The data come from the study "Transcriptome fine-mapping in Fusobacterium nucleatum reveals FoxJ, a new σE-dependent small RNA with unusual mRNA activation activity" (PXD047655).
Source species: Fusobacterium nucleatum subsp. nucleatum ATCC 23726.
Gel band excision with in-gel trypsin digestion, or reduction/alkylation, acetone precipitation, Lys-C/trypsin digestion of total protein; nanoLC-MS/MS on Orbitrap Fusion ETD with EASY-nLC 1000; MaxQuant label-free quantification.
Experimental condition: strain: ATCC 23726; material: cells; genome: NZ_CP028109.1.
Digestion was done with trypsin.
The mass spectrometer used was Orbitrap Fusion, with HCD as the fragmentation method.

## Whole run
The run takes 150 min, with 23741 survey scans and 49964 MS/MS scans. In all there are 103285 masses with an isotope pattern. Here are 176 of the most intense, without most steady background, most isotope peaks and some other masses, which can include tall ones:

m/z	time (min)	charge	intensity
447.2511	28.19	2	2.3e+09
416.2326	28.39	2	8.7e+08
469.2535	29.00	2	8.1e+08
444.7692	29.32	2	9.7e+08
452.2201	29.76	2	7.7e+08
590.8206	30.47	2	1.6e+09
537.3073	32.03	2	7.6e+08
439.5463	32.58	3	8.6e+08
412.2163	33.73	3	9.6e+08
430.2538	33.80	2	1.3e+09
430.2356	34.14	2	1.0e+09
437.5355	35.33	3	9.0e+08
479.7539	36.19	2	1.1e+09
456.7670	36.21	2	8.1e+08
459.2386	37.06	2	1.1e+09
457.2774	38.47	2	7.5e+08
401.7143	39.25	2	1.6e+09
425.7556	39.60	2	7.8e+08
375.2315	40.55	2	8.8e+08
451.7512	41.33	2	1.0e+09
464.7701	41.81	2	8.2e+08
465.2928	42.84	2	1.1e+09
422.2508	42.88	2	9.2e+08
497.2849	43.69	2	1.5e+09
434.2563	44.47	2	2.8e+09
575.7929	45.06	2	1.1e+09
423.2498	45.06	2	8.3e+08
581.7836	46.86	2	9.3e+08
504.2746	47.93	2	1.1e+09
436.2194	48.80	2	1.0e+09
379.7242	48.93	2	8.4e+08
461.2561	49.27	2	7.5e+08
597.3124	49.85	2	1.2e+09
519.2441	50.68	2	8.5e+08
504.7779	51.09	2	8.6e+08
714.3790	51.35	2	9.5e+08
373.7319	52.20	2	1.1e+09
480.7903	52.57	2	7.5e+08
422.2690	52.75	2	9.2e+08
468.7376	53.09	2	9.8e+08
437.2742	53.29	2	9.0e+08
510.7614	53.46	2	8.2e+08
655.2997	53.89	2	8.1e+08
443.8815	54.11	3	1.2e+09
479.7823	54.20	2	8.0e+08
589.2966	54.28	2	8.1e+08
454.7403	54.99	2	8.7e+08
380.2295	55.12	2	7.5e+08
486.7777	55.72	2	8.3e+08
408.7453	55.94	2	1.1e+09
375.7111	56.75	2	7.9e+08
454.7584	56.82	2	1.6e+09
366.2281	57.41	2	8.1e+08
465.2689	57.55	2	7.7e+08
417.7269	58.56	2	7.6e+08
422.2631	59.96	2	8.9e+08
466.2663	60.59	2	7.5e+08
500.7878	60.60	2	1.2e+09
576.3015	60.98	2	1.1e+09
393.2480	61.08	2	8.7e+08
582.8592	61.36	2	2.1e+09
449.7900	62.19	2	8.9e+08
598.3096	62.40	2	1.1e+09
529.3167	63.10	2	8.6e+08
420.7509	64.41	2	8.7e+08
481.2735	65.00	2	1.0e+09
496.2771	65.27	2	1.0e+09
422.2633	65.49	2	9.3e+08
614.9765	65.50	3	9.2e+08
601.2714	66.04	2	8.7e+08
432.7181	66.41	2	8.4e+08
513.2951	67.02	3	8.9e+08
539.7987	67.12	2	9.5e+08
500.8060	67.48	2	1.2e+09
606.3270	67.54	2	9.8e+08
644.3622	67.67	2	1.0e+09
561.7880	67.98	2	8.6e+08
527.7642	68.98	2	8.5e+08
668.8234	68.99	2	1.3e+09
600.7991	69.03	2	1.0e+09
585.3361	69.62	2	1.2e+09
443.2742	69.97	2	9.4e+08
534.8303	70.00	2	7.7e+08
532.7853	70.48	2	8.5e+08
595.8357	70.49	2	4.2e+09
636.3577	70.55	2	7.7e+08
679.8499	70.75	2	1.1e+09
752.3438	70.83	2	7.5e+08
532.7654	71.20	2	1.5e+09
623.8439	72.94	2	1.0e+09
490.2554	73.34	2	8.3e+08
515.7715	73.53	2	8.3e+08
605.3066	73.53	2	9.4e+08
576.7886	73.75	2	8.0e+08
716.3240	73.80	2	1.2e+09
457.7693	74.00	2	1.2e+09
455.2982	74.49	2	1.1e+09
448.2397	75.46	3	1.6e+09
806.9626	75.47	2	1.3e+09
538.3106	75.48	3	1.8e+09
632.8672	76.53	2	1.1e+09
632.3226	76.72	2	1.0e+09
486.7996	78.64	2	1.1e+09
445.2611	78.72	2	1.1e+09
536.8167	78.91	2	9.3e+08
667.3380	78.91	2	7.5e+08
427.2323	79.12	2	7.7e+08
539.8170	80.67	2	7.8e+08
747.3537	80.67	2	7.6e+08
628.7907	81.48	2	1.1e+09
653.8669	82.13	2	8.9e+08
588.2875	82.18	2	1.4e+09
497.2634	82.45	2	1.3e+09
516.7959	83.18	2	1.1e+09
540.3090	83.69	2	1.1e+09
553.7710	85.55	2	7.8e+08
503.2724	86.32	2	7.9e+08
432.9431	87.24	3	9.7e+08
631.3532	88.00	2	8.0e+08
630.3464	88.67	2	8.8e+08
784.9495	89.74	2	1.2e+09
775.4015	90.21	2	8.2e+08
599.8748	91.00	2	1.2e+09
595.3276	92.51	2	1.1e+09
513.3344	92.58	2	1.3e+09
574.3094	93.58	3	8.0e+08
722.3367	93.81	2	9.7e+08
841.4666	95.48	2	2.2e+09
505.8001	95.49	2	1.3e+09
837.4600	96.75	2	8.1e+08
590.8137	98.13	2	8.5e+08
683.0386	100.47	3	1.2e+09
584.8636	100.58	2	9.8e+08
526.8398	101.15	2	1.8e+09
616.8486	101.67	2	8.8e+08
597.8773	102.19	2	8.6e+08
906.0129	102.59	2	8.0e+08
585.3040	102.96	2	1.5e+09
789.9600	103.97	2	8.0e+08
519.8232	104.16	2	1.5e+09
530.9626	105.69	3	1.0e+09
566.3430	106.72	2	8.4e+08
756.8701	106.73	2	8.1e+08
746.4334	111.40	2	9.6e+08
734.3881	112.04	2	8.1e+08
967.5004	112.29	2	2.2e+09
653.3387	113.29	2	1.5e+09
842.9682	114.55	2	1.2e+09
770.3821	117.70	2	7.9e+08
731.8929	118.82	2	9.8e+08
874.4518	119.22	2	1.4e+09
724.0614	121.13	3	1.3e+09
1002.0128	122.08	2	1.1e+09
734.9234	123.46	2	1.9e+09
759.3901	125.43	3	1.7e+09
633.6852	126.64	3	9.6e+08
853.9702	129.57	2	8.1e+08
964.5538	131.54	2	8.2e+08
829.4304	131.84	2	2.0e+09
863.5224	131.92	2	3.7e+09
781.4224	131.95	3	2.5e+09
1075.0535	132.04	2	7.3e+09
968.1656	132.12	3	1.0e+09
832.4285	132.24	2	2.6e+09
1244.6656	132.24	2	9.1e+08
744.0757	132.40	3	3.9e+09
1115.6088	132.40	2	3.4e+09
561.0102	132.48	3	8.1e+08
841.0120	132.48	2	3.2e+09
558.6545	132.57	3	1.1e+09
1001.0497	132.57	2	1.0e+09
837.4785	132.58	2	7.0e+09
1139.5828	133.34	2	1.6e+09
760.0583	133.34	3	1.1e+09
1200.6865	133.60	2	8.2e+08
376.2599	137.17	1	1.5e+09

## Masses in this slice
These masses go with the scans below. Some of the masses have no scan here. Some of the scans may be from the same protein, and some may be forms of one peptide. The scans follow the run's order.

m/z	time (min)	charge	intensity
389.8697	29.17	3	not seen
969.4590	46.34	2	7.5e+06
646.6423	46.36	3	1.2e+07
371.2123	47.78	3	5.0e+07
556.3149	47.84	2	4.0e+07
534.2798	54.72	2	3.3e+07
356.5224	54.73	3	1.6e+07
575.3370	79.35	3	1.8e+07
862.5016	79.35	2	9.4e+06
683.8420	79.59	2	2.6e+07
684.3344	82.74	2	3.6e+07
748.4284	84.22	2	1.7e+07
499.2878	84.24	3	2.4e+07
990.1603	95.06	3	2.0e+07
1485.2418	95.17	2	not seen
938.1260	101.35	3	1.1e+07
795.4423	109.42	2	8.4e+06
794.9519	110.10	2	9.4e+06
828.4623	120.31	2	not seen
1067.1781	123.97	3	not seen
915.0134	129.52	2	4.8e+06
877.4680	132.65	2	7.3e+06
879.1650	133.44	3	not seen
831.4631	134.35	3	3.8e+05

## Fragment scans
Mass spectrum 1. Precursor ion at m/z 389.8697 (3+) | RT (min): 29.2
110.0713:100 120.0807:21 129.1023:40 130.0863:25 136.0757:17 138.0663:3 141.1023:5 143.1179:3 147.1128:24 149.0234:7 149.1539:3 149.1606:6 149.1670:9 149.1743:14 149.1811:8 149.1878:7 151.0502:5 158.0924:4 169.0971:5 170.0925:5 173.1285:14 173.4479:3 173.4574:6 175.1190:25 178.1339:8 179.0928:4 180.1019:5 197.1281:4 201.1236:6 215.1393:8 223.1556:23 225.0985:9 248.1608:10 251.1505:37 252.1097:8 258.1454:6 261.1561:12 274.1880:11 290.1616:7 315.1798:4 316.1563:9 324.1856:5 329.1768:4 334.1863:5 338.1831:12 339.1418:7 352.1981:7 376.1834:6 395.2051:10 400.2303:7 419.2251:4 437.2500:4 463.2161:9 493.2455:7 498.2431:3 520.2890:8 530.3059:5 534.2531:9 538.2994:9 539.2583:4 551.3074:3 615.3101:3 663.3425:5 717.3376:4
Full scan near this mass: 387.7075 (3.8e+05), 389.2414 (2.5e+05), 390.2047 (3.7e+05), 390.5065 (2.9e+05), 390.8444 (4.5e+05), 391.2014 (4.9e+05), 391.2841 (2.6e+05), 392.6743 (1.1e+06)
Leading candidate: HLTVSHNMTK
Confidence: 0.99
Peak assignments:
m/z 110.0713: immonium H
m/z 129.1023: y(1)-H2O
m/z 251.1505: b(2)
m/z 130.0863: y(1)-NH3
m/z 147.1128: y(1)
m/z 223.1556: a(2)
m/z 173.1285: internal TV-CO
m/z 338.1831: b(6)²⁺
m/z 395.2051: b(7)²⁺
m/z 248.1608: y(2)
m/z 225.0985: internal SH
m/z 538.2994: b(5)
m/z 215.1393: internal LT
m/z 520.2890: b(5)-H2O
m/z 252.1097: internal HN
m/z 339.1418: internal SHN
m/z 493.2455: y(4)
m/z 352.1981: b(3)
m/z 201.1236: internal TV
m/z 334.1863: b(3)-H2O
m/z 329.1768: b(6)-H2O²⁺
m/z 197.1281: internal LT-H2O
m/z 717.3376: y(6)

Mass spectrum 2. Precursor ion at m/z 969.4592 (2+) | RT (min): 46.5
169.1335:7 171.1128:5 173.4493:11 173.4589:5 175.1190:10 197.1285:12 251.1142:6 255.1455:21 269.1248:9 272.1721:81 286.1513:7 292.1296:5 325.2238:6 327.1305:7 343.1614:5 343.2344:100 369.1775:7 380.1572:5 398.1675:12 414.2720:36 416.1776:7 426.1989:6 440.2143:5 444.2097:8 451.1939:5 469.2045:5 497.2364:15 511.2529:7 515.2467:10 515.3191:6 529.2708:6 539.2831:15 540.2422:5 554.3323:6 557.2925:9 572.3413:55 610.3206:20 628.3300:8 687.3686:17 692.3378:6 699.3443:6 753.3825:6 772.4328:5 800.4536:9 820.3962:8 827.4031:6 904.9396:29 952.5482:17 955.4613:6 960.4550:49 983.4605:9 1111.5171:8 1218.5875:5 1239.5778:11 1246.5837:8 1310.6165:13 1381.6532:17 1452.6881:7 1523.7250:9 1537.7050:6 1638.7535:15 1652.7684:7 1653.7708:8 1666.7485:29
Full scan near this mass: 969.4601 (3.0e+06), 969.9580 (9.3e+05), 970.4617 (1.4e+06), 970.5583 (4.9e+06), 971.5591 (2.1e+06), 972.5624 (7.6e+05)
Leading candidate: EREAAAAQQYQYQEPR
Confidence: 0.99
Peak assignments:
m/z 272.1721: y(2)
m/z 960.4550: precursor-H2O²⁺
m/z 1666.7485: b(14)
m/z 904.9396: y(15)²⁺
m/z 255.1455: y(2)-NH3
m/z 1381.6532: y(11)
m/z 1638.7535: a(14)
m/z 1310.6165: y(10)
m/z 398.1675: b(3)-NH3
m/z 1239.5778: y(9)
m/z 175.1190: y(1)
m/z 269.1248: b(2)-NH3
m/z 983.4605: y(7)
m/z 1523.7250: y(13)
m/z 1246.5837: b(11)
m/z 1653.7708: y(14) 13C
m/z 1111.5171: y(8)
m/z 820.3962: y(6)
m/z 286.1513: b(2)
m/z 1452.6881: y(12)
m/z 1652.7684: y(14)
m/z 955.4613: b(9)
m/z 529.2708: y(4)
m/z 692.3378: y(5)
m/z 827.4031: b(8)
m/z 1537.7050: b(13)
m/z 699.3443: b(7)
m/z 343.1614: internal EAAA
m/z 540.2422: b(5)-NH3
m/z 292.1296: internal QY
m/z 469.2045: b(4)-NH3
m/z 1218.5875: a(11)

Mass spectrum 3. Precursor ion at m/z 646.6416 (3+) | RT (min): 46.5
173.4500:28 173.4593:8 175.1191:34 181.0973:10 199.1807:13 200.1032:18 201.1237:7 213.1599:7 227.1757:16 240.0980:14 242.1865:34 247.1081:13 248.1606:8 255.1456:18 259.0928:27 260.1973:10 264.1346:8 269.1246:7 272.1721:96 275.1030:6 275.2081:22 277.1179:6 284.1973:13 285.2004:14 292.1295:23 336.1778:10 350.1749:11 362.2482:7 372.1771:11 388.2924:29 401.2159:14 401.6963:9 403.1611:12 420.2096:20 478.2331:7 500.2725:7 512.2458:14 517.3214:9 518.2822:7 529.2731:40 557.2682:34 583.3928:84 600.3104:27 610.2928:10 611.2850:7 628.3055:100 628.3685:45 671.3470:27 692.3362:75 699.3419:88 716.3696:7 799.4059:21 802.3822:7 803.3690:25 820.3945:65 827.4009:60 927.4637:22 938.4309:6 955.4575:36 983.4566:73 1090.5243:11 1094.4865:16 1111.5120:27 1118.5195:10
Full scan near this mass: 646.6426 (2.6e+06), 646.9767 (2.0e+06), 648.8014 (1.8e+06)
Same neutral mass as scan 2, in a different charge state and at about the same time. Shared peaks include that scan's b(9), y(1), y(2), y(4), y(5), y(6), y(7) and y(8).
Leading candidate: EREAAAAQQYQYQEPR
Confidence: 0.99
Peak assignments:
m/z 628.3055: b(6)
m/z 272.1721: y(2)
m/z 699.3419: b(7)
m/z 692.3362: y(5)
m/z 983.4566: y(7)
m/z 820.3945: y(6)
m/z 827.4009: b(8)
m/z 529.2731: y(4)
m/z 955.4575: b(9)
m/z 557.2682: b(5)
m/z 175.1191: y(1)
m/z 671.3470: a(7)
m/z 600.3104: a(6)
m/z 1111.5120: y(8)
m/z 803.3690: y(6)-NH3
m/z 292.1295: internal QY
m/z 927.4637: a(9)
m/z 799.4059: a(8)
m/z 255.1456: y(2)-NH3
m/z 200.1032: internal AQ
m/z 1094.4865: y(8)-NH3
m/z 401.2159: y(3)
m/z 512.2458: y(4)-NH3
m/z 350.1749: b(7)²⁺
m/z 1090.5243: a(10)
m/z 610.2928: b(6)-H2O
m/z 1118.5195: b(10)
m/z 401.6963: y(6)-H2O²⁺
m/z 264.1346: internal QY-CO
m/z 478.2331: b(9)²⁺
m/z 269.1246: b(2)-NH3
m/z 802.3822: y(6)-H2O
m/z 938.4309: b(9)-NH3

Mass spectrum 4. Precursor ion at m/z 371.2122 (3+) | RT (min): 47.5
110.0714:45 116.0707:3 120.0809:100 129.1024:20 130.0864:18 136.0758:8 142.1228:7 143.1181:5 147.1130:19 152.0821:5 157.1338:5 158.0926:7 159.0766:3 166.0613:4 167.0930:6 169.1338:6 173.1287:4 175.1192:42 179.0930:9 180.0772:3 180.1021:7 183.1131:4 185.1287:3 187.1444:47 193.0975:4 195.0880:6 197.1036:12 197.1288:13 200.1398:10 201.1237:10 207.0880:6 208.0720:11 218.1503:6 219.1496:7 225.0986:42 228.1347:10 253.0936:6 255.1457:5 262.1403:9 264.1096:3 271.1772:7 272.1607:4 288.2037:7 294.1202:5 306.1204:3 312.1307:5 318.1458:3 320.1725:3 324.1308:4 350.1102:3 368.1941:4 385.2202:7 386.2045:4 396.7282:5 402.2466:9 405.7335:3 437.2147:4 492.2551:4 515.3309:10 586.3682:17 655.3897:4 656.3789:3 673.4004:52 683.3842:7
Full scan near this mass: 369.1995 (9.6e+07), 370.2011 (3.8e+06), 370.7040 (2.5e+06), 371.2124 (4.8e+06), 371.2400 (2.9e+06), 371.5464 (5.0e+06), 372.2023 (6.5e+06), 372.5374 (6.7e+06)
Leading candidate: TISHSALNIR
Confidence: 0.99
Peak assignments:
m/z 673.4004: y(6)
m/z 187.1444: a(2)
m/z 110.0714: immonium H
m/z 175.1192: y(1)
m/z 586.3682: y(5)
m/z 197.1288: b(2)-H2O
m/z 515.3309: y(4)
m/z 402.2466: y(3)
m/z 271.1772: y(2)-NH3
m/z 385.2202: y(3)-NH3
m/z 288.2037: y(2)
m/z 158.0926: y(1)-NH3
m/z 294.1202: internal SHS-H2O
m/z 312.1307: internal SHS
m/z 396.7282: y(7)-H2O²⁺
m/z 655.3897: y(6)-H2O
m/z 272.1607: internal SAL
m/z 386.2045: internal SALN
m/z 656.3789: y(6)-NH3
m/z 405.7335: y(7)²⁺

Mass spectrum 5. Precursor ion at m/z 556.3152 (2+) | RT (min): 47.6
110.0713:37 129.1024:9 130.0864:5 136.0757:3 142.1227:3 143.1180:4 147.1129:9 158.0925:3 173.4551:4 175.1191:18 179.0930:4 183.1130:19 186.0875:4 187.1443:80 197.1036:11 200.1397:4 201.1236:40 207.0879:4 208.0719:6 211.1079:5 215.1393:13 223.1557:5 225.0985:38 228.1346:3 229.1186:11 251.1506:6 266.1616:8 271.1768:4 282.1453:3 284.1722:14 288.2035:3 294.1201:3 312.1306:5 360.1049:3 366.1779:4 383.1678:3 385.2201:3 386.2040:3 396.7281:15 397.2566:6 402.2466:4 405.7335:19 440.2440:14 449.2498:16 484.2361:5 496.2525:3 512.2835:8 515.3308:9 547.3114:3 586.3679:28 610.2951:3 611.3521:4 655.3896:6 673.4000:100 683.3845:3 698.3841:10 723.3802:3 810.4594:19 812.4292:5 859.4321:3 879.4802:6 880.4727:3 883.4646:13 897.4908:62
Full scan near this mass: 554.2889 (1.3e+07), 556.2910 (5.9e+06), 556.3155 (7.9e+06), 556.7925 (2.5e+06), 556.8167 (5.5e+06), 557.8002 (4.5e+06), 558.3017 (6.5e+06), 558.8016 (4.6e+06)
Same neutral mass as scan 4, in a different charge state and at about the same time. The peaks in common include scan 4's y(1), y(2), y(3), y(4), y(5), y(6) and y(7)²⁺.
Leading candidate: TISHSALNIR
Confidence: 0.99
Peak assignments:
m/z 673.4000: y(6)
m/z 187.1443: a(2)
m/z 897.4908: y(8)
m/z 201.1236: internal IS
m/z 225.0985: internal SH
m/z 110.0713: immonium H
m/z 586.3679: y(5)
m/z 405.7335: y(7)²⁺
m/z 183.1130: internal IS-H2O
m/z 810.4594: y(7)
m/z 175.1191: y(1)
m/z 449.2498: y(8)²⁺
m/z 396.7281: y(7)-H2O²⁺
m/z 440.2440: y(8)-H2O²⁺
m/z 215.1393: b(2)
m/z 197.1036: internal SH-CO
m/z 515.3308: y(4)
m/z 879.4802: y(8)-H2O
m/z 655.3896: y(6)-H2O
m/z 312.1306: internal SHS
m/z 402.2466: y(3)
m/z 200.1397: internal LN-CO
m/z 207.0879: internal SH-H2O
m/z 271.1768: y(2)-NH3
m/z 880.4727: y(8)-NH3
m/z 547.3114: precursor-H2O²⁺
m/z 228.1346: internal LN
m/z 294.1201: internal SHS-H2O
m/z 385.2201: y(3)-NH3
m/z 288.2035: y(2)
m/z 386.2040: internal SALN
m/z 158.0925: y(1)-NH3
m/z 383.1678: internal SHSA

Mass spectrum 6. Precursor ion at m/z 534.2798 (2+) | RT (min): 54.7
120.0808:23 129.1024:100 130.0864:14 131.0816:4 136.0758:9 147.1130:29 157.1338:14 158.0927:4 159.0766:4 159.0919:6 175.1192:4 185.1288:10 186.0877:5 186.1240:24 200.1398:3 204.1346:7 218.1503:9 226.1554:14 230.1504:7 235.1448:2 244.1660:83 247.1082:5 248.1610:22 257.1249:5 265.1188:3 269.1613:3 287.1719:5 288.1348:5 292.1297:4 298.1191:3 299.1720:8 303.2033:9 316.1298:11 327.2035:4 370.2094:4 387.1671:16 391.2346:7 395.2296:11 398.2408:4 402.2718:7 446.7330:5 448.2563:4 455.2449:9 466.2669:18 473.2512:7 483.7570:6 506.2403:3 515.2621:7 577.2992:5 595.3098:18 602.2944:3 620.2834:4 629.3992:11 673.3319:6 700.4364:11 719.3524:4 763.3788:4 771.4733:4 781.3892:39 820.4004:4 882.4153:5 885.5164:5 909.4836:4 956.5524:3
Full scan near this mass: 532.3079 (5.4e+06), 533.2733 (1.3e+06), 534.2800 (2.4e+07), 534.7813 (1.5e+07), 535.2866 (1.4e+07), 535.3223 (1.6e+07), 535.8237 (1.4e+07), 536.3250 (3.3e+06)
Leading candidate: TGKWEAFTK
Confidence: 0.99
Peak assignments:
m/z 129.1024: y(1)-H2O
m/z 781.3892: y(6)
m/z 147.1130: y(1)
m/z 120.0808: immonium F
m/z 248.1610: y(2)
m/z 466.2669: y(4)
m/z 595.3098: y(5)
m/z 387.1671: internal WEA
m/z 130.0864: y(1)-NH3
m/z 395.2296: y(3)
m/z 455.2449: y(7)²⁺
m/z 473.2512: b(4)
m/z 515.2621: internal KWEA
m/z 230.1504: y(2)-H2O
m/z 159.0919: immonium W
m/z 673.3319: b(6)
m/z 483.7570: y(8)²⁺
m/z 287.1719: b(3)
m/z 577.2992: y(5)-H2O
m/z 446.7330: y(7)-NH3²⁺
m/z 159.0766: b(2)
m/z 131.0816: a(2)
m/z 763.3788: y(6)-H2O
m/z 820.4004: b(7)
m/z 448.2563: y(4)-H2O
m/z 909.4836: y(7)
m/z 602.2944: b(5)
m/z 269.1613: b(3)-H2O

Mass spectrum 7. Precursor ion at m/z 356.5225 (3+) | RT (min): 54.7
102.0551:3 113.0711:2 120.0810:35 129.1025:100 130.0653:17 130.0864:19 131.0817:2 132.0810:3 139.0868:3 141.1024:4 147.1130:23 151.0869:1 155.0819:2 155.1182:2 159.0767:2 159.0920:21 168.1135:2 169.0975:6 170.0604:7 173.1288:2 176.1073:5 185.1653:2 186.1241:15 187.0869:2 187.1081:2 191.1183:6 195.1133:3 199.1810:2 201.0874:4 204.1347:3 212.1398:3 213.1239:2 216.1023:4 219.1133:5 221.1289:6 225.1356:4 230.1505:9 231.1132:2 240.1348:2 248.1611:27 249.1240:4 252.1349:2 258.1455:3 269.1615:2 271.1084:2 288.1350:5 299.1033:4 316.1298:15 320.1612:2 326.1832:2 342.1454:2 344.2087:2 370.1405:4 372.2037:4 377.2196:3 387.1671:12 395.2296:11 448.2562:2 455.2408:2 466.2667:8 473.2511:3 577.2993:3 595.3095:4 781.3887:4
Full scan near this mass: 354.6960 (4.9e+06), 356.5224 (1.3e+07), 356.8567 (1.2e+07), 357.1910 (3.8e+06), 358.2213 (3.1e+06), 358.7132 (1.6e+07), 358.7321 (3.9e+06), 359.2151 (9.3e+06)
The same neutral mass as scan 6, in a different charge state and at about the same time. The peaks in common include scan 6's b(4), y(1), y(2), y(3), y(4), y(5), y(6) and y(7)²⁺.
Leading candidate: TGKWEAFTK
Confidence: 0.99
Peak assignments:
m/z 129.1025: y(1)-H2O
m/z 120.0810: immonium F
m/z 248.1611: y(2)
m/z 147.1130: y(1)
m/z 159.0920: immonium W
m/z 130.0864: y(1)-NH3
m/z 387.1671: internal WEA
m/z 395.2296: y(3)
m/z 230.1505: y(2)-H2O
m/z 466.2667: y(4)
m/z 595.3095: y(5)
m/z 372.2037: internal GKW
m/z 781.3887: y(6)
m/z 577.2993: y(5)-H2O
m/z 473.2511: b(4)
m/z 102.0551: immonium E
m/z 377.2196: y(3)-H2O
m/z 269.1615: b(3)-H2O
m/z 131.0817: a(2)
m/z 455.2408: y(7)²⁺
m/z 320.1612: internal AFT
m/z 448.2562: y(4)-H2O
m/z 159.0767: b(2)

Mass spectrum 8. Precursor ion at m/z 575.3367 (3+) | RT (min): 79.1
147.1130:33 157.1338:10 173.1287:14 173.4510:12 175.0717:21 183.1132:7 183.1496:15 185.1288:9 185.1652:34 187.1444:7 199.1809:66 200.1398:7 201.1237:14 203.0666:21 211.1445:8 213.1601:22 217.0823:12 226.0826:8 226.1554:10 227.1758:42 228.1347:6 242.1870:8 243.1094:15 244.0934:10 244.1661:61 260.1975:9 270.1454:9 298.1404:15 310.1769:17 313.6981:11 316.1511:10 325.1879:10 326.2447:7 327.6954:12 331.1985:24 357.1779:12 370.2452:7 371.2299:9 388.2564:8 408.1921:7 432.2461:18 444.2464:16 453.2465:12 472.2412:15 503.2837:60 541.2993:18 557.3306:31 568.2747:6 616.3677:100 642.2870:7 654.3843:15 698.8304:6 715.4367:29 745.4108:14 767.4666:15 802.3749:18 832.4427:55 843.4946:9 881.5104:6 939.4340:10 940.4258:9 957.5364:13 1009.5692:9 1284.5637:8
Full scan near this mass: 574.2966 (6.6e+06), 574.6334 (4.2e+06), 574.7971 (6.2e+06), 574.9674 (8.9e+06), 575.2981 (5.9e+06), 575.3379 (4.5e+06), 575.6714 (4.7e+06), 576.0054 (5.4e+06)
Leading candidate: IKSDLPINQVIATSPK
Confidence: 0.99
Peak assignments:
m/z 616.3677: y(6)
m/z 244.1661: y(2)
m/z 503.2837: y(5)
m/z 185.1652: internal VI-CO
m/z 147.1130: y(1)
m/z 557.3306: b(5)
m/z 715.4367: y(7)
m/z 331.1985: y(3)
m/z 213.1601: internal VI
m/z 203.0666: internal SD
m/z 175.0717: internal SD-CO
m/z 432.2461: y(4)
m/z 444.2464: b(4)
m/z 298.1404: internal SDL-H2O
m/z 767.4666: b(7)
m/z 243.1094: internal NQ
m/z 183.1496: internal LP-CO
m/z 654.3843: b(6)
m/z 957.5364: y(9)
m/z 453.2465: internal PINQ
m/z 357.1779: internal ATSP
m/z 327.6954: b(6)²⁺
m/z 325.1879: internal PIN
m/z 316.1511: internal SDL
m/z 157.1338: internal IA-CO
m/z 226.1554: y(2)-H2O
m/z 185.1288: internal IA
m/z 1009.5692: b(9)
m/z 843.4946: y(8)
m/z 211.1445: internal LP
m/z 242.1870: b(2)
m/z 200.1398: internal IN-CO
m/z 881.5104: b(8)
m/z 228.1347: internal IN
Probable co-eluting peptide: ILVLADSAHSFGSNYK/3 at m/z 574.63, with b(2) 227.1758, y(2) 310.1769, b(3) 326.2447, y(5) 568.2747, y(7) 802.3749, y(8) 939.4340

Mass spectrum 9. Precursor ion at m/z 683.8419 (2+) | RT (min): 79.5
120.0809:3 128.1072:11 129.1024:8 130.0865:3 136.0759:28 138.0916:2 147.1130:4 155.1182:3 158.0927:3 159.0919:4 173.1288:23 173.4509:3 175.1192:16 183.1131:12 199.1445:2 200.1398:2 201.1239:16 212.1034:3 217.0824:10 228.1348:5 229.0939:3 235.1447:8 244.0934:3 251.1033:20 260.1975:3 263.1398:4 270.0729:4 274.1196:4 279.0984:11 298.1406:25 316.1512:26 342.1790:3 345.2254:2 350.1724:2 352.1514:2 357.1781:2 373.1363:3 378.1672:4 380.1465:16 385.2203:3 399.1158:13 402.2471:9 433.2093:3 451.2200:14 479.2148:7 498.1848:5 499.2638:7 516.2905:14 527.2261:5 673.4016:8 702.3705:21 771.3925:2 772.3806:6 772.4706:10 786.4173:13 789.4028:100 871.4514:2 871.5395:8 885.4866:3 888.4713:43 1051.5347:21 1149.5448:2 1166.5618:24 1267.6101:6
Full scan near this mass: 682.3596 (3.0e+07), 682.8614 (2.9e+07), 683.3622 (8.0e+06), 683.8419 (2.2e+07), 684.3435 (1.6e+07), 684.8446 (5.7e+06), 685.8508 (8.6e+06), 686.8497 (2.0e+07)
Leading candidate: VTDYVSWNGGLR
Confidence: 0.99
Peak assignments:
m/z 789.4028: y(7)
m/z 888.4713: y(8)
m/z 136.0759: immonium Y
m/z 316.1512: b(3)
m/z 298.1406: b(3)-H2O
m/z 1166.5618: y(10)
m/z 173.1288: a(2)
m/z 702.3705: y(6)
m/z 1051.5347: y(9)
m/z 251.1033: internal DY-CO
m/z 380.1465: internal TDY
m/z 175.1192: y(1)
m/z 201.1239: b(2)
m/z 451.2200: a(4)
m/z 516.2905: y(5)
m/z 183.1131: b(2)-H2O
m/z 279.0984: internal DY
m/z 217.0824: internal TD
m/z 402.2471: y(4)
m/z 235.1447: internal YV-CO
m/z 499.2638: y(5)-NH3
m/z 479.2148: b(4)
m/z 1267.6101: y(11)
m/z 772.3806: y(7)-NH3
m/z 228.1348: internal GGL
m/z 159.0919: immonium W
m/z 274.1196: internal SW
m/z 378.1672: internal DYV
m/z 263.1398: internal YV
m/z 158.0927: y(1)-NH3
m/z 229.0939: internal NGG
m/z 385.2203: y(4)-NH3
m/z 342.1790: internal NGGL
m/z 771.3925: y(7)-H2O
m/z 1149.5448: y(10)-NH3
m/z 345.2254: y(3)
m/z 871.4514: y(8)-NH3
m/z 350.1724: internal YVS

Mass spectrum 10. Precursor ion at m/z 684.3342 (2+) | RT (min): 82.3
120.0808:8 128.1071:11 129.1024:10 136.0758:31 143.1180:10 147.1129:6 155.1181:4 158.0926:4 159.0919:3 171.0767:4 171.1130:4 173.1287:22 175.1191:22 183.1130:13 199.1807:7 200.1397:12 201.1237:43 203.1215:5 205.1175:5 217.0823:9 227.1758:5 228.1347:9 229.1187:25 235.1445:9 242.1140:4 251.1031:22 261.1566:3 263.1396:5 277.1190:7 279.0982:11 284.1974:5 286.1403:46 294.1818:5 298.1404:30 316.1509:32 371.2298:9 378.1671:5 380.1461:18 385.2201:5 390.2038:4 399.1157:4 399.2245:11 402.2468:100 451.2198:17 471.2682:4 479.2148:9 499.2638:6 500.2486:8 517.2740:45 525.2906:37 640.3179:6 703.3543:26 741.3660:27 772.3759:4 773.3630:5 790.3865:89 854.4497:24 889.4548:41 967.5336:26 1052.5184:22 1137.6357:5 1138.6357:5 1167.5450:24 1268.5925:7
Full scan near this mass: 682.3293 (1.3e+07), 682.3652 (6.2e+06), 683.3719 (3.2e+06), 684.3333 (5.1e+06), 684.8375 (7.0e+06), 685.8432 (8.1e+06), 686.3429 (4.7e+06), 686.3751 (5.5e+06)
Against scan 9, the neutral mass is about 0.98 Da heavier. Shared peaks include that scan's b(2), b(3), b(4), y(1) and y(4). Moved by the same mass: scan 9's y(5) to 517.2740, y(6) to 703.3543, y(7) to 790.3865, y(8) to 889.4548, y(9) to 1052.5184.
Leading candidate: VTDYVSWN[+0.9840]GGLR
Confidence: 0.99
Peak assignments:
m/z 402.2468: y(4)
m/z 790.3865: y(7)
m/z 517.2740: y(5)
m/z 201.1237: b(2)
m/z 889.4548: y(8)
m/z 316.1509: b(3)
m/z 136.0758: immonium Y
m/z 298.1404: b(3)-H2O
m/z 703.3543: y(6)
m/z 1167.5450: y(10)
m/z 175.1191: y(1)
m/z 173.1287: a(2)
m/z 251.1031: internal DY-CO
m/z 1052.5184: y(9)
m/z 380.1461: internal TDY
m/z 451.2198: a(4)
m/z 183.1130: b(2)-H2O
m/z 279.0982: internal DY
m/z 143.1180: internal GL-CO
m/z 217.0823: internal TD
m/z 235.1445: internal YV-CO
m/z 479.2148: b(4)
m/z 228.1347: internal GGL
m/z 500.2486: y(5)-NH3
m/z 1268.5925: y(11)
m/z 378.1671: internal DYV
m/z 263.1396: internal YV
m/z 773.3630: y(7)-NH3
m/z 385.2201: y(4)-NH3
m/z 158.0926: y(1)-NH3
m/z 171.1130: internal GL
m/z 772.3759: y(7)-H2O
m/z 159.0919: immonium W

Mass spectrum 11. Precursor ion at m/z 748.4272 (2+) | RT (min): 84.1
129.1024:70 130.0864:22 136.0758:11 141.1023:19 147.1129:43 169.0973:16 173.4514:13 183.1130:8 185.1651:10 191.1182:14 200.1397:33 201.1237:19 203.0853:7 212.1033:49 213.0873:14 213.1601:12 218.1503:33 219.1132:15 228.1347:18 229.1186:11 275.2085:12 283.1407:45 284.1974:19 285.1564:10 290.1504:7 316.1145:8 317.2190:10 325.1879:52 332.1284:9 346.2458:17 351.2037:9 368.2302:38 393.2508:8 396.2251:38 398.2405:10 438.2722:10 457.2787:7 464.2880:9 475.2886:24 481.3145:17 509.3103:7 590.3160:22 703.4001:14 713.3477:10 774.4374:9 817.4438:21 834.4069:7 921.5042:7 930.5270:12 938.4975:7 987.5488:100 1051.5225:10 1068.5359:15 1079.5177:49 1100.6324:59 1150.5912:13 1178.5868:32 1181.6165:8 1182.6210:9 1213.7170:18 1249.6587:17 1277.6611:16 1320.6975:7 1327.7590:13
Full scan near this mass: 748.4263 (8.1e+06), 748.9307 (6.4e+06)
Leading candidate: APNLLGLNIDEAKK
Confidence: 0.99
Peak assignments:
m/z 987.5488: y(9)
m/z 129.1024: y(1)-H2O
m/z 1100.6324: y(10)
m/z 325.1879: internal PNL
m/z 212.1033: internal PN
m/z 283.1407: b(3)
m/z 147.1129: y(1)
m/z 368.2302: a(4)
m/z 396.2251: b(4)
m/z 200.1397: internal AK
m/z 475.2886: y(4)
m/z 590.3160: y(5)
m/z 130.0864: y(1)-NH3
m/z 817.4438: y(7)
m/z 284.1974: internal LLG
m/z 141.1023: a(2)
m/z 201.1237: internal ID-CO
m/z 1213.7170: y(11)
m/z 228.1347: internal NL
m/z 481.3145: a(5)
m/z 346.2458: y(3)
m/z 169.0973: b(2)
m/z 703.4001: y(6)
m/z 1327.7590: y(12)
m/z 930.5270: y(8)
m/z 275.2085: y(2)
m/z 229.1186: internal ID
m/z 285.1564: internal GLN
m/z 398.2405: internal NLLG
m/z 438.2722: internal PNLL
m/z 316.1145: internal DEA
m/z 457.2787: y(4)-H2O
m/z 509.3103: b(5)

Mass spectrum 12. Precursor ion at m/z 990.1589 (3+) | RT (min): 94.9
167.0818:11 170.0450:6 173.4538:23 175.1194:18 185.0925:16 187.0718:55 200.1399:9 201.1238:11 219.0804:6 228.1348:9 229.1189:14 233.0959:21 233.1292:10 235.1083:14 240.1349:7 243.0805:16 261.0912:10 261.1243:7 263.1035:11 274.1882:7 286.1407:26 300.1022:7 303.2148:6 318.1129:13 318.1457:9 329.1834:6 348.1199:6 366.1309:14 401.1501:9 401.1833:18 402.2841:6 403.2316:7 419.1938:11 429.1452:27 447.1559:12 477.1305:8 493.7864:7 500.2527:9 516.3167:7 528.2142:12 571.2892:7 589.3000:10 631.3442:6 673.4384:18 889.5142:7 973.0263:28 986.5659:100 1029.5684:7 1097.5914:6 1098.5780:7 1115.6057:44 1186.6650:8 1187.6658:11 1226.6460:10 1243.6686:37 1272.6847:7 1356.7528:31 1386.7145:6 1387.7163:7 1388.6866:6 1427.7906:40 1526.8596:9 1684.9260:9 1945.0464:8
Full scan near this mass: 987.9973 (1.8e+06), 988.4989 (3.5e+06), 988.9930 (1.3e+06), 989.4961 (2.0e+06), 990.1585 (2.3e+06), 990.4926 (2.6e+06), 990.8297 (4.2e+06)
Leading candidate: EMGEVYSDLPYGTVALQEPSEGTIVKR
Confidence: 0.99
Peak assignments:
m/z 986.5659: y(9)
m/z 187.0718: internal GE
m/z 1115.6057: y(10)
m/z 1427.7906: y(13)
m/z 1243.6686: y(11)
m/z 1356.7528: y(12)
m/z 973.0263: y(18)²⁺
m/z 429.1452: b(4)-H2O
m/z 286.1407: internal GEV
m/z 233.0959: a(2)
m/z 175.1194: y(1)
m/z 673.4384: y(6)
m/z 243.0805: b(2)-H2O
m/z 185.0925: internal PS
m/z 366.1309: internal YSD
m/z 229.1189: internal EV
m/z 318.1129: b(3)
m/z 447.1559: b(4)
m/z 528.2142: b(5)-H2O
m/z 419.1938: internal PYGT
m/z 201.1238: internal TV
m/z 167.0818: internal PS-H2O
m/z 1226.6460: y(11)-NH3
m/z 589.3000: internal PYGTVA
m/z 261.0912: b(2)
m/z 233.1292: internal PY-CO
m/z 318.1457: internal PYG
m/z 1526.8596: y(14)
m/z 1684.9260: y(16)
m/z 1945.0464: y(18)
m/z 300.1022: b(3)-H2O
m/z 261.1243: internal PY
m/z 889.5142: y(8)
m/z 493.7864: y(9)²⁺
m/z 1029.5684: y(19)²⁺
m/z 1098.5780: y(10)-NH3
m/z 329.1834: internal GTVA
m/z 303.2148: y(2)
m/z 1097.5914: y(10)-H2O
m/z 1388.6866: b(26)-H2O²⁺
m/z 348.1199: internal YSD-H2O
m/z 402.2841: y(3)

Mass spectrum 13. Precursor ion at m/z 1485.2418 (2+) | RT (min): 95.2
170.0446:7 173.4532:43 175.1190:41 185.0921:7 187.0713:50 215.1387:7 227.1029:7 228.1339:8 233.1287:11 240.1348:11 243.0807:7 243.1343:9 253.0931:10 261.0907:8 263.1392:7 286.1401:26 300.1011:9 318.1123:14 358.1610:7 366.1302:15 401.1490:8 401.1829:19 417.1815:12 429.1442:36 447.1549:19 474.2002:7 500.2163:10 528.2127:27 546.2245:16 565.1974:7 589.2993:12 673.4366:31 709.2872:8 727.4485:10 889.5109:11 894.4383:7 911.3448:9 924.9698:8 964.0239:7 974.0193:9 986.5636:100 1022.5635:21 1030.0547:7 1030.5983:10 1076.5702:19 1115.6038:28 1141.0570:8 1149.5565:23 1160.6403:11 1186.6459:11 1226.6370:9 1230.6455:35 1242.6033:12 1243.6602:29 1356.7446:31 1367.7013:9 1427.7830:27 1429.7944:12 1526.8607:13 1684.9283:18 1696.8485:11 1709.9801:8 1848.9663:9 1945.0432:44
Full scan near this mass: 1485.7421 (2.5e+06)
Leading candidate: EMGEVYSDLPYGTVALQEPSEGTIVKR as its M+1 isotope
Confidence: 0.99
Peak assignments:
m/z 986.5636: y(9)
m/z 187.0713: internal GE
m/z 1945.0432: y(18)
m/z 175.1190: y(1)
m/z 429.1442: b(4)-H2O
m/z 1356.7446: y(12)
m/z 673.4366: y(6)
m/z 1243.6602: y(11)
m/z 1115.6038: y(10)
m/z 1427.7830: y(13)
m/z 528.2127: b(5)-H2O
m/z 286.1401: internal GEV
m/z 447.1549: b(4)
m/z 1684.9283: y(16)
m/z 546.2245: b(5)
m/z 366.1302: internal YSD
m/z 318.1123: b(3)
m/z 1526.8607: y(14)
m/z 417.1815: internal MGEV
m/z 589.2993: internal PYGTVA
m/z 889.5109: y(8)
m/z 300.1011: b(3)-H2O
m/z 1226.6370: y(11)-NH3
m/z 911.3448: b(8)
m/z 261.0907: b(2)
m/z 709.2872: b(6)
m/z 964.0239: y(18)-H2O²⁺
m/z 215.1387: internal TI
m/z 243.0807: b(2)-H2O
m/z 263.1392: internal VY
m/z 227.1029: internal EP
m/z 185.0921: internal PS

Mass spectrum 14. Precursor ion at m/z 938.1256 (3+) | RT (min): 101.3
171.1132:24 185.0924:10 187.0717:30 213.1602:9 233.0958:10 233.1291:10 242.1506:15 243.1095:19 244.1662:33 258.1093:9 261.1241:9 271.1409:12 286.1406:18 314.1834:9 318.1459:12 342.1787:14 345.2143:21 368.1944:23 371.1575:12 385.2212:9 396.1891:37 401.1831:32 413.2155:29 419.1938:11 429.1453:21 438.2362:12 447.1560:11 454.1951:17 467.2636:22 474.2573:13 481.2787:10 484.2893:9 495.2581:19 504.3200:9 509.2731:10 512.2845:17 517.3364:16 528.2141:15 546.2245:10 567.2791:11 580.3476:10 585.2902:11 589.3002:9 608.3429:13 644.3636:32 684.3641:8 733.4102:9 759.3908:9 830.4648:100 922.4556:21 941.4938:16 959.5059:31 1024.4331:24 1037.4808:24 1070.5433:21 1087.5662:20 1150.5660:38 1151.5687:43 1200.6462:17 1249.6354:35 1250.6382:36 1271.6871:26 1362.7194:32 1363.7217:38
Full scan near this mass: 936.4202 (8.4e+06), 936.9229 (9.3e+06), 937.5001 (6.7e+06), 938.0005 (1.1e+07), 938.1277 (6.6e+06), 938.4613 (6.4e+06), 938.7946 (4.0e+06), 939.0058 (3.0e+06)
Compared with scan 12, the neutral mass is about 156.10 Da lighter. Recurring here: that scan's b(4). Shifted by that mass: scan 12's y(6) to 517.3364 (y(5) here), y(8) to 733.4102 (y(7) here), y(9) to 830.4648 (y(8) here), y(10) to 959.5059 (y(9) here), y(11) to 1087.5662 (y(10) here).
Leading candidate: EMGEVYSDLPYGTVALQEPSEGTIVK
Confidence: 0.90
Peak assignments:
m/z 830.4648: y(8)
m/z 959.5059: y(9)
m/z 1271.6871: y(12)
m/z 1024.4331: b(9)
m/z 429.1453: b(4)-H2O
m/z 1070.5433: y(10)-NH3
m/z 1087.5662: y(10)
m/z 286.1406: internal GEV
m/z 1200.6462: y(11)
m/z 517.3364: y(5)
m/z 941.4938: y(9)-H2O
m/z 528.2141: b(5)-H2O
m/z 318.1459: internal PYG
m/z 371.1575: internal PSEG
m/z 585.2902: internal PSEGTI
m/z 419.1938: internal PYGT
m/z 447.1560: b(4)
m/z 233.0958: a(2)
m/z 546.2245: b(5)
m/z 589.3002: internal PYGTVA
m/z 733.4102: y(7)
Probable co-eluting peptide: VAAGNVLVLDYDGIETPK/2 at m/z 937.50, with b(2) 171.1132, b(3) 242.1506, y(2) 244.1662, y(3) 345.2143, b(5) 413.2155, y(4) 474.2573, b(6) 512.2845, y(6) 644.3636, y(7) 759.3908, y(8) 922.4556, y(9) 1037.4808, y(10) 1150.5660, y(11) 1249.6354, y(12) 1362.7194

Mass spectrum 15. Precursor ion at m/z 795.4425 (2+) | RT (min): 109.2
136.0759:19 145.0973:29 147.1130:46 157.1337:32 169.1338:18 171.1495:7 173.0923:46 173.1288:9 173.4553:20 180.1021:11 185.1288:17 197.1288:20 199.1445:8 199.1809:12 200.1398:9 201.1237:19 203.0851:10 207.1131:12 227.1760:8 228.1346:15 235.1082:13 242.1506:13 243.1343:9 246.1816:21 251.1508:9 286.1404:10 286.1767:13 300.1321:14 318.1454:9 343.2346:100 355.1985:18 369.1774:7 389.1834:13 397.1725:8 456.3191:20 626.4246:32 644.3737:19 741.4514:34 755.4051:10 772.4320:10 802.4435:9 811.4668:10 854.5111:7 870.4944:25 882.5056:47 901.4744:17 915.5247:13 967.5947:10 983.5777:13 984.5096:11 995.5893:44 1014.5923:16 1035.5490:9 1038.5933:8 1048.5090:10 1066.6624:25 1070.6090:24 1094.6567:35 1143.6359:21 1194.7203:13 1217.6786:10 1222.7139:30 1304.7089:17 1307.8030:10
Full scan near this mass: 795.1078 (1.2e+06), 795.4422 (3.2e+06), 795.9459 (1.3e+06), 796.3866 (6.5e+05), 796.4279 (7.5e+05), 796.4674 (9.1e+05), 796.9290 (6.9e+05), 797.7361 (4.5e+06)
Leading candidate: TAISFSIEN[+0.9840]GLLPVK
Confidence: 0.99
Peak assignments:
m/z 343.2346: y(3)
m/z 173.0923: b(2)
m/z 147.1130: y(1)
m/z 741.4514: y(7)
m/z 626.4246: y(6)
m/z 145.0973: a(2)
m/z 870.4944: y(8)
m/z 1070.6090: y(10)
m/z 246.1816: y(2)
m/z 456.3191: y(4)
m/z 355.1985: b(4)-H2O
m/z 1304.7089: y(12)
m/z 983.5777: y(9)
m/z 286.1767: b(3)
m/z 1217.6786: y(11)
m/z 286.1404: internal N[+0.9840]GL

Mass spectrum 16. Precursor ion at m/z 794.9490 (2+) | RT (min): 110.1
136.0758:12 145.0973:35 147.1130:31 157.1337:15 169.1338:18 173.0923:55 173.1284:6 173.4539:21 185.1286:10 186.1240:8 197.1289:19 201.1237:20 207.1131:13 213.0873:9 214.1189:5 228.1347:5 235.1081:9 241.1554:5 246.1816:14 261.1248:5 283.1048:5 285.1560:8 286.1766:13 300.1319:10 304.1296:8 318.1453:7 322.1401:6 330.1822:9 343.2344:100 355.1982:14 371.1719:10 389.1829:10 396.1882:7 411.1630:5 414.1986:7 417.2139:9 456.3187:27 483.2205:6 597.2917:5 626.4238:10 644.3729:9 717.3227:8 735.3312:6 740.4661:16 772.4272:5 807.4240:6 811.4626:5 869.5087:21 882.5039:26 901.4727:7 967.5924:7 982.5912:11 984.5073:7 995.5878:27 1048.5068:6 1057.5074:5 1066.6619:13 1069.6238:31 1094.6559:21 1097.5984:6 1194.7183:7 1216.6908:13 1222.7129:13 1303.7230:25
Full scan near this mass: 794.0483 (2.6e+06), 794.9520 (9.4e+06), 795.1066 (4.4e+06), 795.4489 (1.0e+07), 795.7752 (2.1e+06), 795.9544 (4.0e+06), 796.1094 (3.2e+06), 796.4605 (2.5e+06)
Against scan 15, this peptide measures about 0.99 Da lighter. Recurring here: scan 15's b(2), b(3), y(1), y(2), y(3), y(4) and y(6). Shifted by that mass: scan 15's y(7) to 740.4661, y(8) to 869.5087, y(9) to 982.5912, y(10) to 1069.6238, y(11) to 1216.6908.
Leading candidate: TAISFSIENGLLPVK
Confidence: 0.99
Peak assignments:
m/z 343.2344: y(3)
m/z 173.0923: b(2)
m/z 145.0973: a(2)
m/z 1069.6238: y(10)
m/z 147.1130: y(1)
m/z 456.3187: y(4)
m/z 1303.7230: y(12)
m/z 869.5087: y(8)
m/z 201.1237: internal IS
m/z 197.1289: internal PV
m/z 169.1338: internal PV-CO
m/z 740.4661: y(7)
m/z 157.1337: internal AI-CO
m/z 246.1816: y(2)
m/z 355.1982: b(4)-H2O
m/z 207.1131: internal SF-CO
m/z 286.1766: b(3)
m/z 1216.6908: y(11)
m/z 982.5912: y(9)
m/z 185.1286: internal AI
m/z 626.4238: y(6)
m/z 235.1081: internal SF
m/z 285.1560: internal NGL
m/z 304.1296: internal SFS-H2O
m/z 414.1986: internal IENG
m/z 173.1284: internal IS-CO
m/z 322.1401: internal SFS

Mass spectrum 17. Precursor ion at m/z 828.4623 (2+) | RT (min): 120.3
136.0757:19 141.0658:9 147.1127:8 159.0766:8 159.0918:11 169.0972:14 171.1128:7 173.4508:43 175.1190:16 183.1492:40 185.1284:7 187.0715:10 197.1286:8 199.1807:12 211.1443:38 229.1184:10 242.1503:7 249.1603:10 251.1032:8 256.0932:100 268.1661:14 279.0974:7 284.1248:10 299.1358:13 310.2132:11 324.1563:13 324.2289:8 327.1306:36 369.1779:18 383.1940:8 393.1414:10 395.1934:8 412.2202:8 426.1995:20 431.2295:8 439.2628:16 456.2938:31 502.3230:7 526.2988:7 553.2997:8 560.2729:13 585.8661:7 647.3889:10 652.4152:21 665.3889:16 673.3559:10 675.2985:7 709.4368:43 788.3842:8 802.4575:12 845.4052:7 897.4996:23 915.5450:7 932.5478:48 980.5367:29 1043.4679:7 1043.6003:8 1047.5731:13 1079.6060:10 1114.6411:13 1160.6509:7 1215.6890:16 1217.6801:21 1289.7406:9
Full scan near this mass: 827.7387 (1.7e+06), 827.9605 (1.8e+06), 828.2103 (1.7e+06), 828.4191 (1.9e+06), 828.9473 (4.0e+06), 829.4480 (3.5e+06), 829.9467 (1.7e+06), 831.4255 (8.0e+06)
Leading candidate: unknown

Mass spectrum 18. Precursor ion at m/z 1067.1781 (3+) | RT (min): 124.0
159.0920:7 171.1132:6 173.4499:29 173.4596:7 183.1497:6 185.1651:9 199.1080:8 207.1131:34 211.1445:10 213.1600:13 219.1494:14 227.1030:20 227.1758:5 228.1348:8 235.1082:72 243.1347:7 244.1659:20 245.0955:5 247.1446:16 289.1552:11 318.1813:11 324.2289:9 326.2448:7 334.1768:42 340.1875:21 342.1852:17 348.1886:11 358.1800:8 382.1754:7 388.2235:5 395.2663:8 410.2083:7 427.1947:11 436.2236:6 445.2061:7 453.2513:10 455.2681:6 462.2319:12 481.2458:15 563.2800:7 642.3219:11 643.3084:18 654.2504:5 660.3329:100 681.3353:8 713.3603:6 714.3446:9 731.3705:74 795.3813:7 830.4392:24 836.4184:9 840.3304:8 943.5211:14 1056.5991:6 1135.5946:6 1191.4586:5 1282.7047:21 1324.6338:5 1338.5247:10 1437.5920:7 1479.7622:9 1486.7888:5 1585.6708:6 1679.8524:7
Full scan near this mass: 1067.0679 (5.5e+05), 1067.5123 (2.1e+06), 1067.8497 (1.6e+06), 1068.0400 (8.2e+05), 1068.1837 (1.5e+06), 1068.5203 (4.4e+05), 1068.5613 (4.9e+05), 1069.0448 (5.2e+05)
Leading candidate: YAVFVWNEDTGHYMGFPELLVAPTNNSK
Confidence: 0.90
Peak assignments:
m/z 660.3329: y(6)
m/z 731.3705: y(7)
m/z 235.1082: b(2)
m/z 334.1768: b(3)
m/z 207.1131: a(2)
m/z 830.4392: y(8)
m/z 340.1875: internal PEL
m/z 1282.7047: y(12)
m/z 227.1030: internal PE
m/z 643.3084: y(6)-NH3
m/z 247.1446: internal VF
m/z 481.2458: b(4)
m/z 943.5211: y(9)
m/z 219.1494: internal VF-CO
m/z 213.1600: internal LV
m/z 462.2319: y(4)
m/z 318.1813: internal AVF
m/z 642.3219: y(6)-H2O
m/z 348.1886: y(3)
m/z 427.1947: internal PTNN
m/z 453.2513: a(4)
m/z 714.3446: y(7)-NH3
m/z 185.1651: internal LV-CO
m/z 199.1080: internal PT
m/z 159.0920: immonium W
m/z 563.2800: y(5)
m/z 445.2061: y(4)-NH3
m/z 243.1347: internal EL
m/z 326.2448: internal LLV
m/z 713.3603: y(7)-H2O
m/z 1056.5991: y(10)
m/z 171.1132: internal AV
m/z 227.1758: internal LL
m/z 1486.7888: y(14)

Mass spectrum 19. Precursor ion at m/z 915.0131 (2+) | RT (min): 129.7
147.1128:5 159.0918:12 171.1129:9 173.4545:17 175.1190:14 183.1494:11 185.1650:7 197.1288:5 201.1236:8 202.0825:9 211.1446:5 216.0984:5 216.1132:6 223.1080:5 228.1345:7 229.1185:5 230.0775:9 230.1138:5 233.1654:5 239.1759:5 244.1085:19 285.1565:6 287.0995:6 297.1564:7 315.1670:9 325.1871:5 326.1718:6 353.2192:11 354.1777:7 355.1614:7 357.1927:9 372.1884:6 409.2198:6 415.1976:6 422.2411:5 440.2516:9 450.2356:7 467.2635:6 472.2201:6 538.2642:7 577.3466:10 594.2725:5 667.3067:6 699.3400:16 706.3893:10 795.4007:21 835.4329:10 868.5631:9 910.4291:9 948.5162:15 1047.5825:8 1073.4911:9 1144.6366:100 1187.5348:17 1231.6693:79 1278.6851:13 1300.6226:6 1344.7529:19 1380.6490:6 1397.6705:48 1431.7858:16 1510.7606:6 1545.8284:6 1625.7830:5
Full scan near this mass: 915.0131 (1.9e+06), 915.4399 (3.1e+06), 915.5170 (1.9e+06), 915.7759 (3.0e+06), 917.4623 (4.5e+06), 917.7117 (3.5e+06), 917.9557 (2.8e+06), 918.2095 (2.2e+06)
Leading candidate: IGLNSLSPVLEEAAFLR
Confidence: 0.99
Peak assignments:
m/z 1144.6366: y(10)
m/z 1231.6693: y(11)
m/z 1344.7529: y(12)
m/z 1431.7858: y(13)
m/z 948.5162: y(8)
m/z 175.1190: y(1)
m/z 835.4329: y(7)
m/z 577.3466: y(5)
m/z 706.3893: y(6)
m/z 171.1129: b(2)
m/z 315.1670: internal LNS
m/z 202.0825: internal NS
m/z 1047.5825: y(9)
m/z 201.1236: internal SL
m/z 297.1564: internal LNS-H2O
m/z 228.1345: internal LN
m/z 372.1884: internal GLNS
m/z 285.1565: internal GLN
m/z 1545.8284: y(14)
m/z 467.2635: b(5)-H2O
m/z 197.1288: internal PV

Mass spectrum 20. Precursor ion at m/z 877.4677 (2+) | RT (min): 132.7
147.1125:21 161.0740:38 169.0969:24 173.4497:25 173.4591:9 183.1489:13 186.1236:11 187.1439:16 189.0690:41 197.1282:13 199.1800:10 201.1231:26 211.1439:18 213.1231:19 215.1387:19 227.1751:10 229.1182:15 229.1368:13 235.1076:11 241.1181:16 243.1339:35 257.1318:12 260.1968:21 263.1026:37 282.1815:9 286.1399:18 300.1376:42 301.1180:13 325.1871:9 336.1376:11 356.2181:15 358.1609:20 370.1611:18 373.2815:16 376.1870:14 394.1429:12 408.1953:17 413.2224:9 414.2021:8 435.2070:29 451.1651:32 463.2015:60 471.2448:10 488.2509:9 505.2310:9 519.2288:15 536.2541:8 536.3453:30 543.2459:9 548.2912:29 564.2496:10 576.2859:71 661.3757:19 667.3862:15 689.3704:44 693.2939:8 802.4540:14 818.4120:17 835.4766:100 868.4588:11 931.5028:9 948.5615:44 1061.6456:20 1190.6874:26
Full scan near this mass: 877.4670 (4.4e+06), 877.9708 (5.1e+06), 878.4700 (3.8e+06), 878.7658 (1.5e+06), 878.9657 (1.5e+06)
Leading candidate: GMFDIEILPAMYLLK
Confidence: 0.99
Peak assignments:
m/z 835.4766: y(7)
m/z 576.2859: internal PAMYL
m/z 463.2015: internal PAMY
m/z 689.3704: internal PAMYLL
m/z 948.5615: y(8)
m/z 300.1376: internal PAM
m/z 189.0690: b(2)
m/z 161.0740: a(2)
m/z 451.1651: b(4)
m/z 536.3453: y(4)
m/z 1190.6874: y(10)
m/z 147.1125: y(1)
m/z 260.1968: y(2)
m/z 1061.6456: y(9)
m/z 358.1609: internal DIE
m/z 408.1953: internal MYL
m/z 373.2815: y(3)
m/z 356.2181: internal IEI
m/z 667.3862: y(5)
m/z 376.1870: internal FDI
m/z 394.1429: internal MFD
m/z 336.1376: b(3)
m/z 868.4588: precursor-H2O²⁺
m/z 471.2448: internal DIEI
m/z 564.2496: b(5)
m/z 505.2310: internal FDIE
m/z 282.1815: internal LPA
m/z 413.2224: internal LPAM
m/z 536.2541: a(5)
m/z 693.2939: b(6)

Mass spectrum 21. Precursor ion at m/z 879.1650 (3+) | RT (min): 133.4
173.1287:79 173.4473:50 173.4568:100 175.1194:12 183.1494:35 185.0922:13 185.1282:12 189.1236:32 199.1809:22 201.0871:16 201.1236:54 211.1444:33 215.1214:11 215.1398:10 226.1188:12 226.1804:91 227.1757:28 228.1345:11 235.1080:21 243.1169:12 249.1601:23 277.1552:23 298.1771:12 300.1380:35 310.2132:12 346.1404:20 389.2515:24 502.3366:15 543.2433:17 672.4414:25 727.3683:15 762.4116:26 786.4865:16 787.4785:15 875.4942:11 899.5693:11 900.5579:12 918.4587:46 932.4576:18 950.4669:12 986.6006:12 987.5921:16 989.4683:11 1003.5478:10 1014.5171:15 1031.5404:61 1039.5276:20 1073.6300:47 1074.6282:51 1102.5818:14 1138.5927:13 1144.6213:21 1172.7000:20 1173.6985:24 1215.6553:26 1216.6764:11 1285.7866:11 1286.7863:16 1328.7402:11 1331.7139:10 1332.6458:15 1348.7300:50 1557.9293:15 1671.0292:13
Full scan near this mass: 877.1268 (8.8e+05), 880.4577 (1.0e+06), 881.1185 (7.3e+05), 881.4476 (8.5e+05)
Leading candidate: SISPLSM[+15.9949]YALASILVSSLNGLINKK
Confidence: 0.90
Peak assignments:
m/z 173.1287: a(2)
m/z 201.1236: b(2)
m/z 1074.6282: y(10) 13C
m/z 1073.6300: y(10)
m/z 672.4414: y(6)
m/z 389.2515: y(3)
m/z 1173.6985: y(11) 13C
m/z 1172.7000: y(11)
m/z 1286.7863: y(12) 13C
m/z 786.4865: y(7)
m/z 502.3366: y(4)
m/z 986.6006: y(9)
m/z 298.1771: internal ISP
m/z 1285.7866: y(12)
m/z 899.5693: y(8)

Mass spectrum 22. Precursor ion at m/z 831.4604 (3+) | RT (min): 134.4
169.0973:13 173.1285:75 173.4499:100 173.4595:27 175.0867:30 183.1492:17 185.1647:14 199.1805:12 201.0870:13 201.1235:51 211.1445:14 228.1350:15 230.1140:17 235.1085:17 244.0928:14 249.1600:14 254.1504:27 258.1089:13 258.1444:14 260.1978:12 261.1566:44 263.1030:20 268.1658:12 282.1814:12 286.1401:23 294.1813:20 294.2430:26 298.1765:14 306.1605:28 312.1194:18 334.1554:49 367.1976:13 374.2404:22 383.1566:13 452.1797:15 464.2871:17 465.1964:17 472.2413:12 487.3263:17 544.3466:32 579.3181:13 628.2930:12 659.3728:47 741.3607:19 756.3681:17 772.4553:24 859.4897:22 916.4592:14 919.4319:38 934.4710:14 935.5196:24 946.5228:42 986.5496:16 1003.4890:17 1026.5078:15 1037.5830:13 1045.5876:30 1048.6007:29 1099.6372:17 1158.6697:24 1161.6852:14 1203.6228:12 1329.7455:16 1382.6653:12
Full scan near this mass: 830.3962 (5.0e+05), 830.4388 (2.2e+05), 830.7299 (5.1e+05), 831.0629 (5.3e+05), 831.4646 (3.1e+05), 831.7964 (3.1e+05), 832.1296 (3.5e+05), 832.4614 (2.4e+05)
Leading candidate: SISPLSMYALASILVSSLN[+0.9840]GLINK
Confidence: 0.90
Peak assignments:
m/z 173.1285: a(2)
m/z 201.1235: b(2)
m/z 659.3728: y(6)
m/z 261.1566: y(2)
m/z 946.5228: y(9)
m/z 544.3466: y(5)
m/z 1045.5876: y(10)
m/z 1158.6697: y(11)
m/z 772.4553: y(7)
m/z 286.1401: internal LN[+0.9840]G
m/z 859.4897: y(8)
m/z 374.2404: y(3)
m/z 487.3263: y(4)
m/z 298.1765: internal ISP
m/z 367.1976: b(4)-H2O

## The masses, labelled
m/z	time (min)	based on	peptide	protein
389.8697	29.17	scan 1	HLTVSHNMTK	Uncharacterized protein (D5RD39)
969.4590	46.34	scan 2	EREAAAAQQYQYQEPR	Uncharacterized protein (D5RA47)
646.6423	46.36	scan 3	EREAAAAQQYQYQEPR	Uncharacterized protein (D5RA47)
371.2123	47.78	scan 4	TISHSALNIR	PASTA domain protein (D5RAU2)
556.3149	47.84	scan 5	TISHSALNIR	PASTA domain protein (D5RAU2)
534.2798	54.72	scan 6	TGKWEAFTK	Uncharacterized protein (D5RA47)
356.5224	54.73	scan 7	TGKWEAFTK	Uncharacterized protein (D5RA47)
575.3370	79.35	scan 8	IKSDLPINQVIATSPK	PASTA domain protein (D5RAU2)
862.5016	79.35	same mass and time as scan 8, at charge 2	IKSDLPINQVIATSPK	PASTA domain protein (D5RAU2)
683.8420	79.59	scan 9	VTDYVSWNGGLR	Uncharacterized protein (D5RA47)
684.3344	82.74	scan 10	VTDYVSWN[+0.9840]GGLR	Uncharacterized protein (D5RA47)
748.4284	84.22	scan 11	APNLLGLNIDEAKK	PASTA domain protein (D5RAU2)
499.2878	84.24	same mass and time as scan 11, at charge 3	APNLLGLNIDEAKK	PASTA domain protein (D5RAU2)
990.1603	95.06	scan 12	EMGEVYSDLPYGTVALQEPSEGTIVKR	PASTA domain protein (D5RAU2)
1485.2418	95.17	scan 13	EMGEVYSDLPYGTVALQEPSEGTIVKR as its M+1 isotope	PASTA domain protein (D5RAU2)
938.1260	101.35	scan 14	EMGEVYSDLPYGTVALQEPSEGTIVK	PASTA domain protein (D5RAU2)
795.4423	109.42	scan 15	TAISFSIEN[+0.9840]GLLPVK	Uncharacterized protein (D5RD39)
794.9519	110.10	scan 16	TAISFSIENGLLPVK	Uncharacterized protein (D5RD39)
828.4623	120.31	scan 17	not assigned	-
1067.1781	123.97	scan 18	YAVFVWNEDTGHYMGFPELLVAPTNNSK	Uncharacterized protein (D5RA47)
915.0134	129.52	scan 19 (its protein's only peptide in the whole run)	IGLNSLSPVLEEAAFLR	whiA (rests on one peptide)
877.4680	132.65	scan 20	GMFDIEILPAMYLLK	Uncharacterized protein (D5RD39)
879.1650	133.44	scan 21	SISPLSM[+15.9949]YALASILVSSLNGLINKK	Uncharacterized protein (D5RD39)
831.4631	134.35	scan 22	SISPLSMYALASILVSSLN[+0.9840]GLINK	Uncharacterized protein (D5RD39)

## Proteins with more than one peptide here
- Scans 1, 15, 16, 20, 21 and 22: 5 peptides of Uncharacterized protein (HMPREF0397_1124, D5RD39). These scans cover residues 70-84, 93-117, 149-163 and 185-194 of its 250 residues.
- Scans 2, 3, 6, 7, 9, 10 and 18: 4 peptides of Uncharacterized protein (HMPREF0397_0082, D5RA47). These scans cover residues 52-67, 75-102, 127-138 and 149-157 of its 185 residues.
- Scans 4, 5, 8, 11, 12, 13 and 14: 5 peptides of PASTA domain protein (HMPREF0397_0327, D5RAU2). These scans cover residues 70-120 and 165-180 of its 200 residues.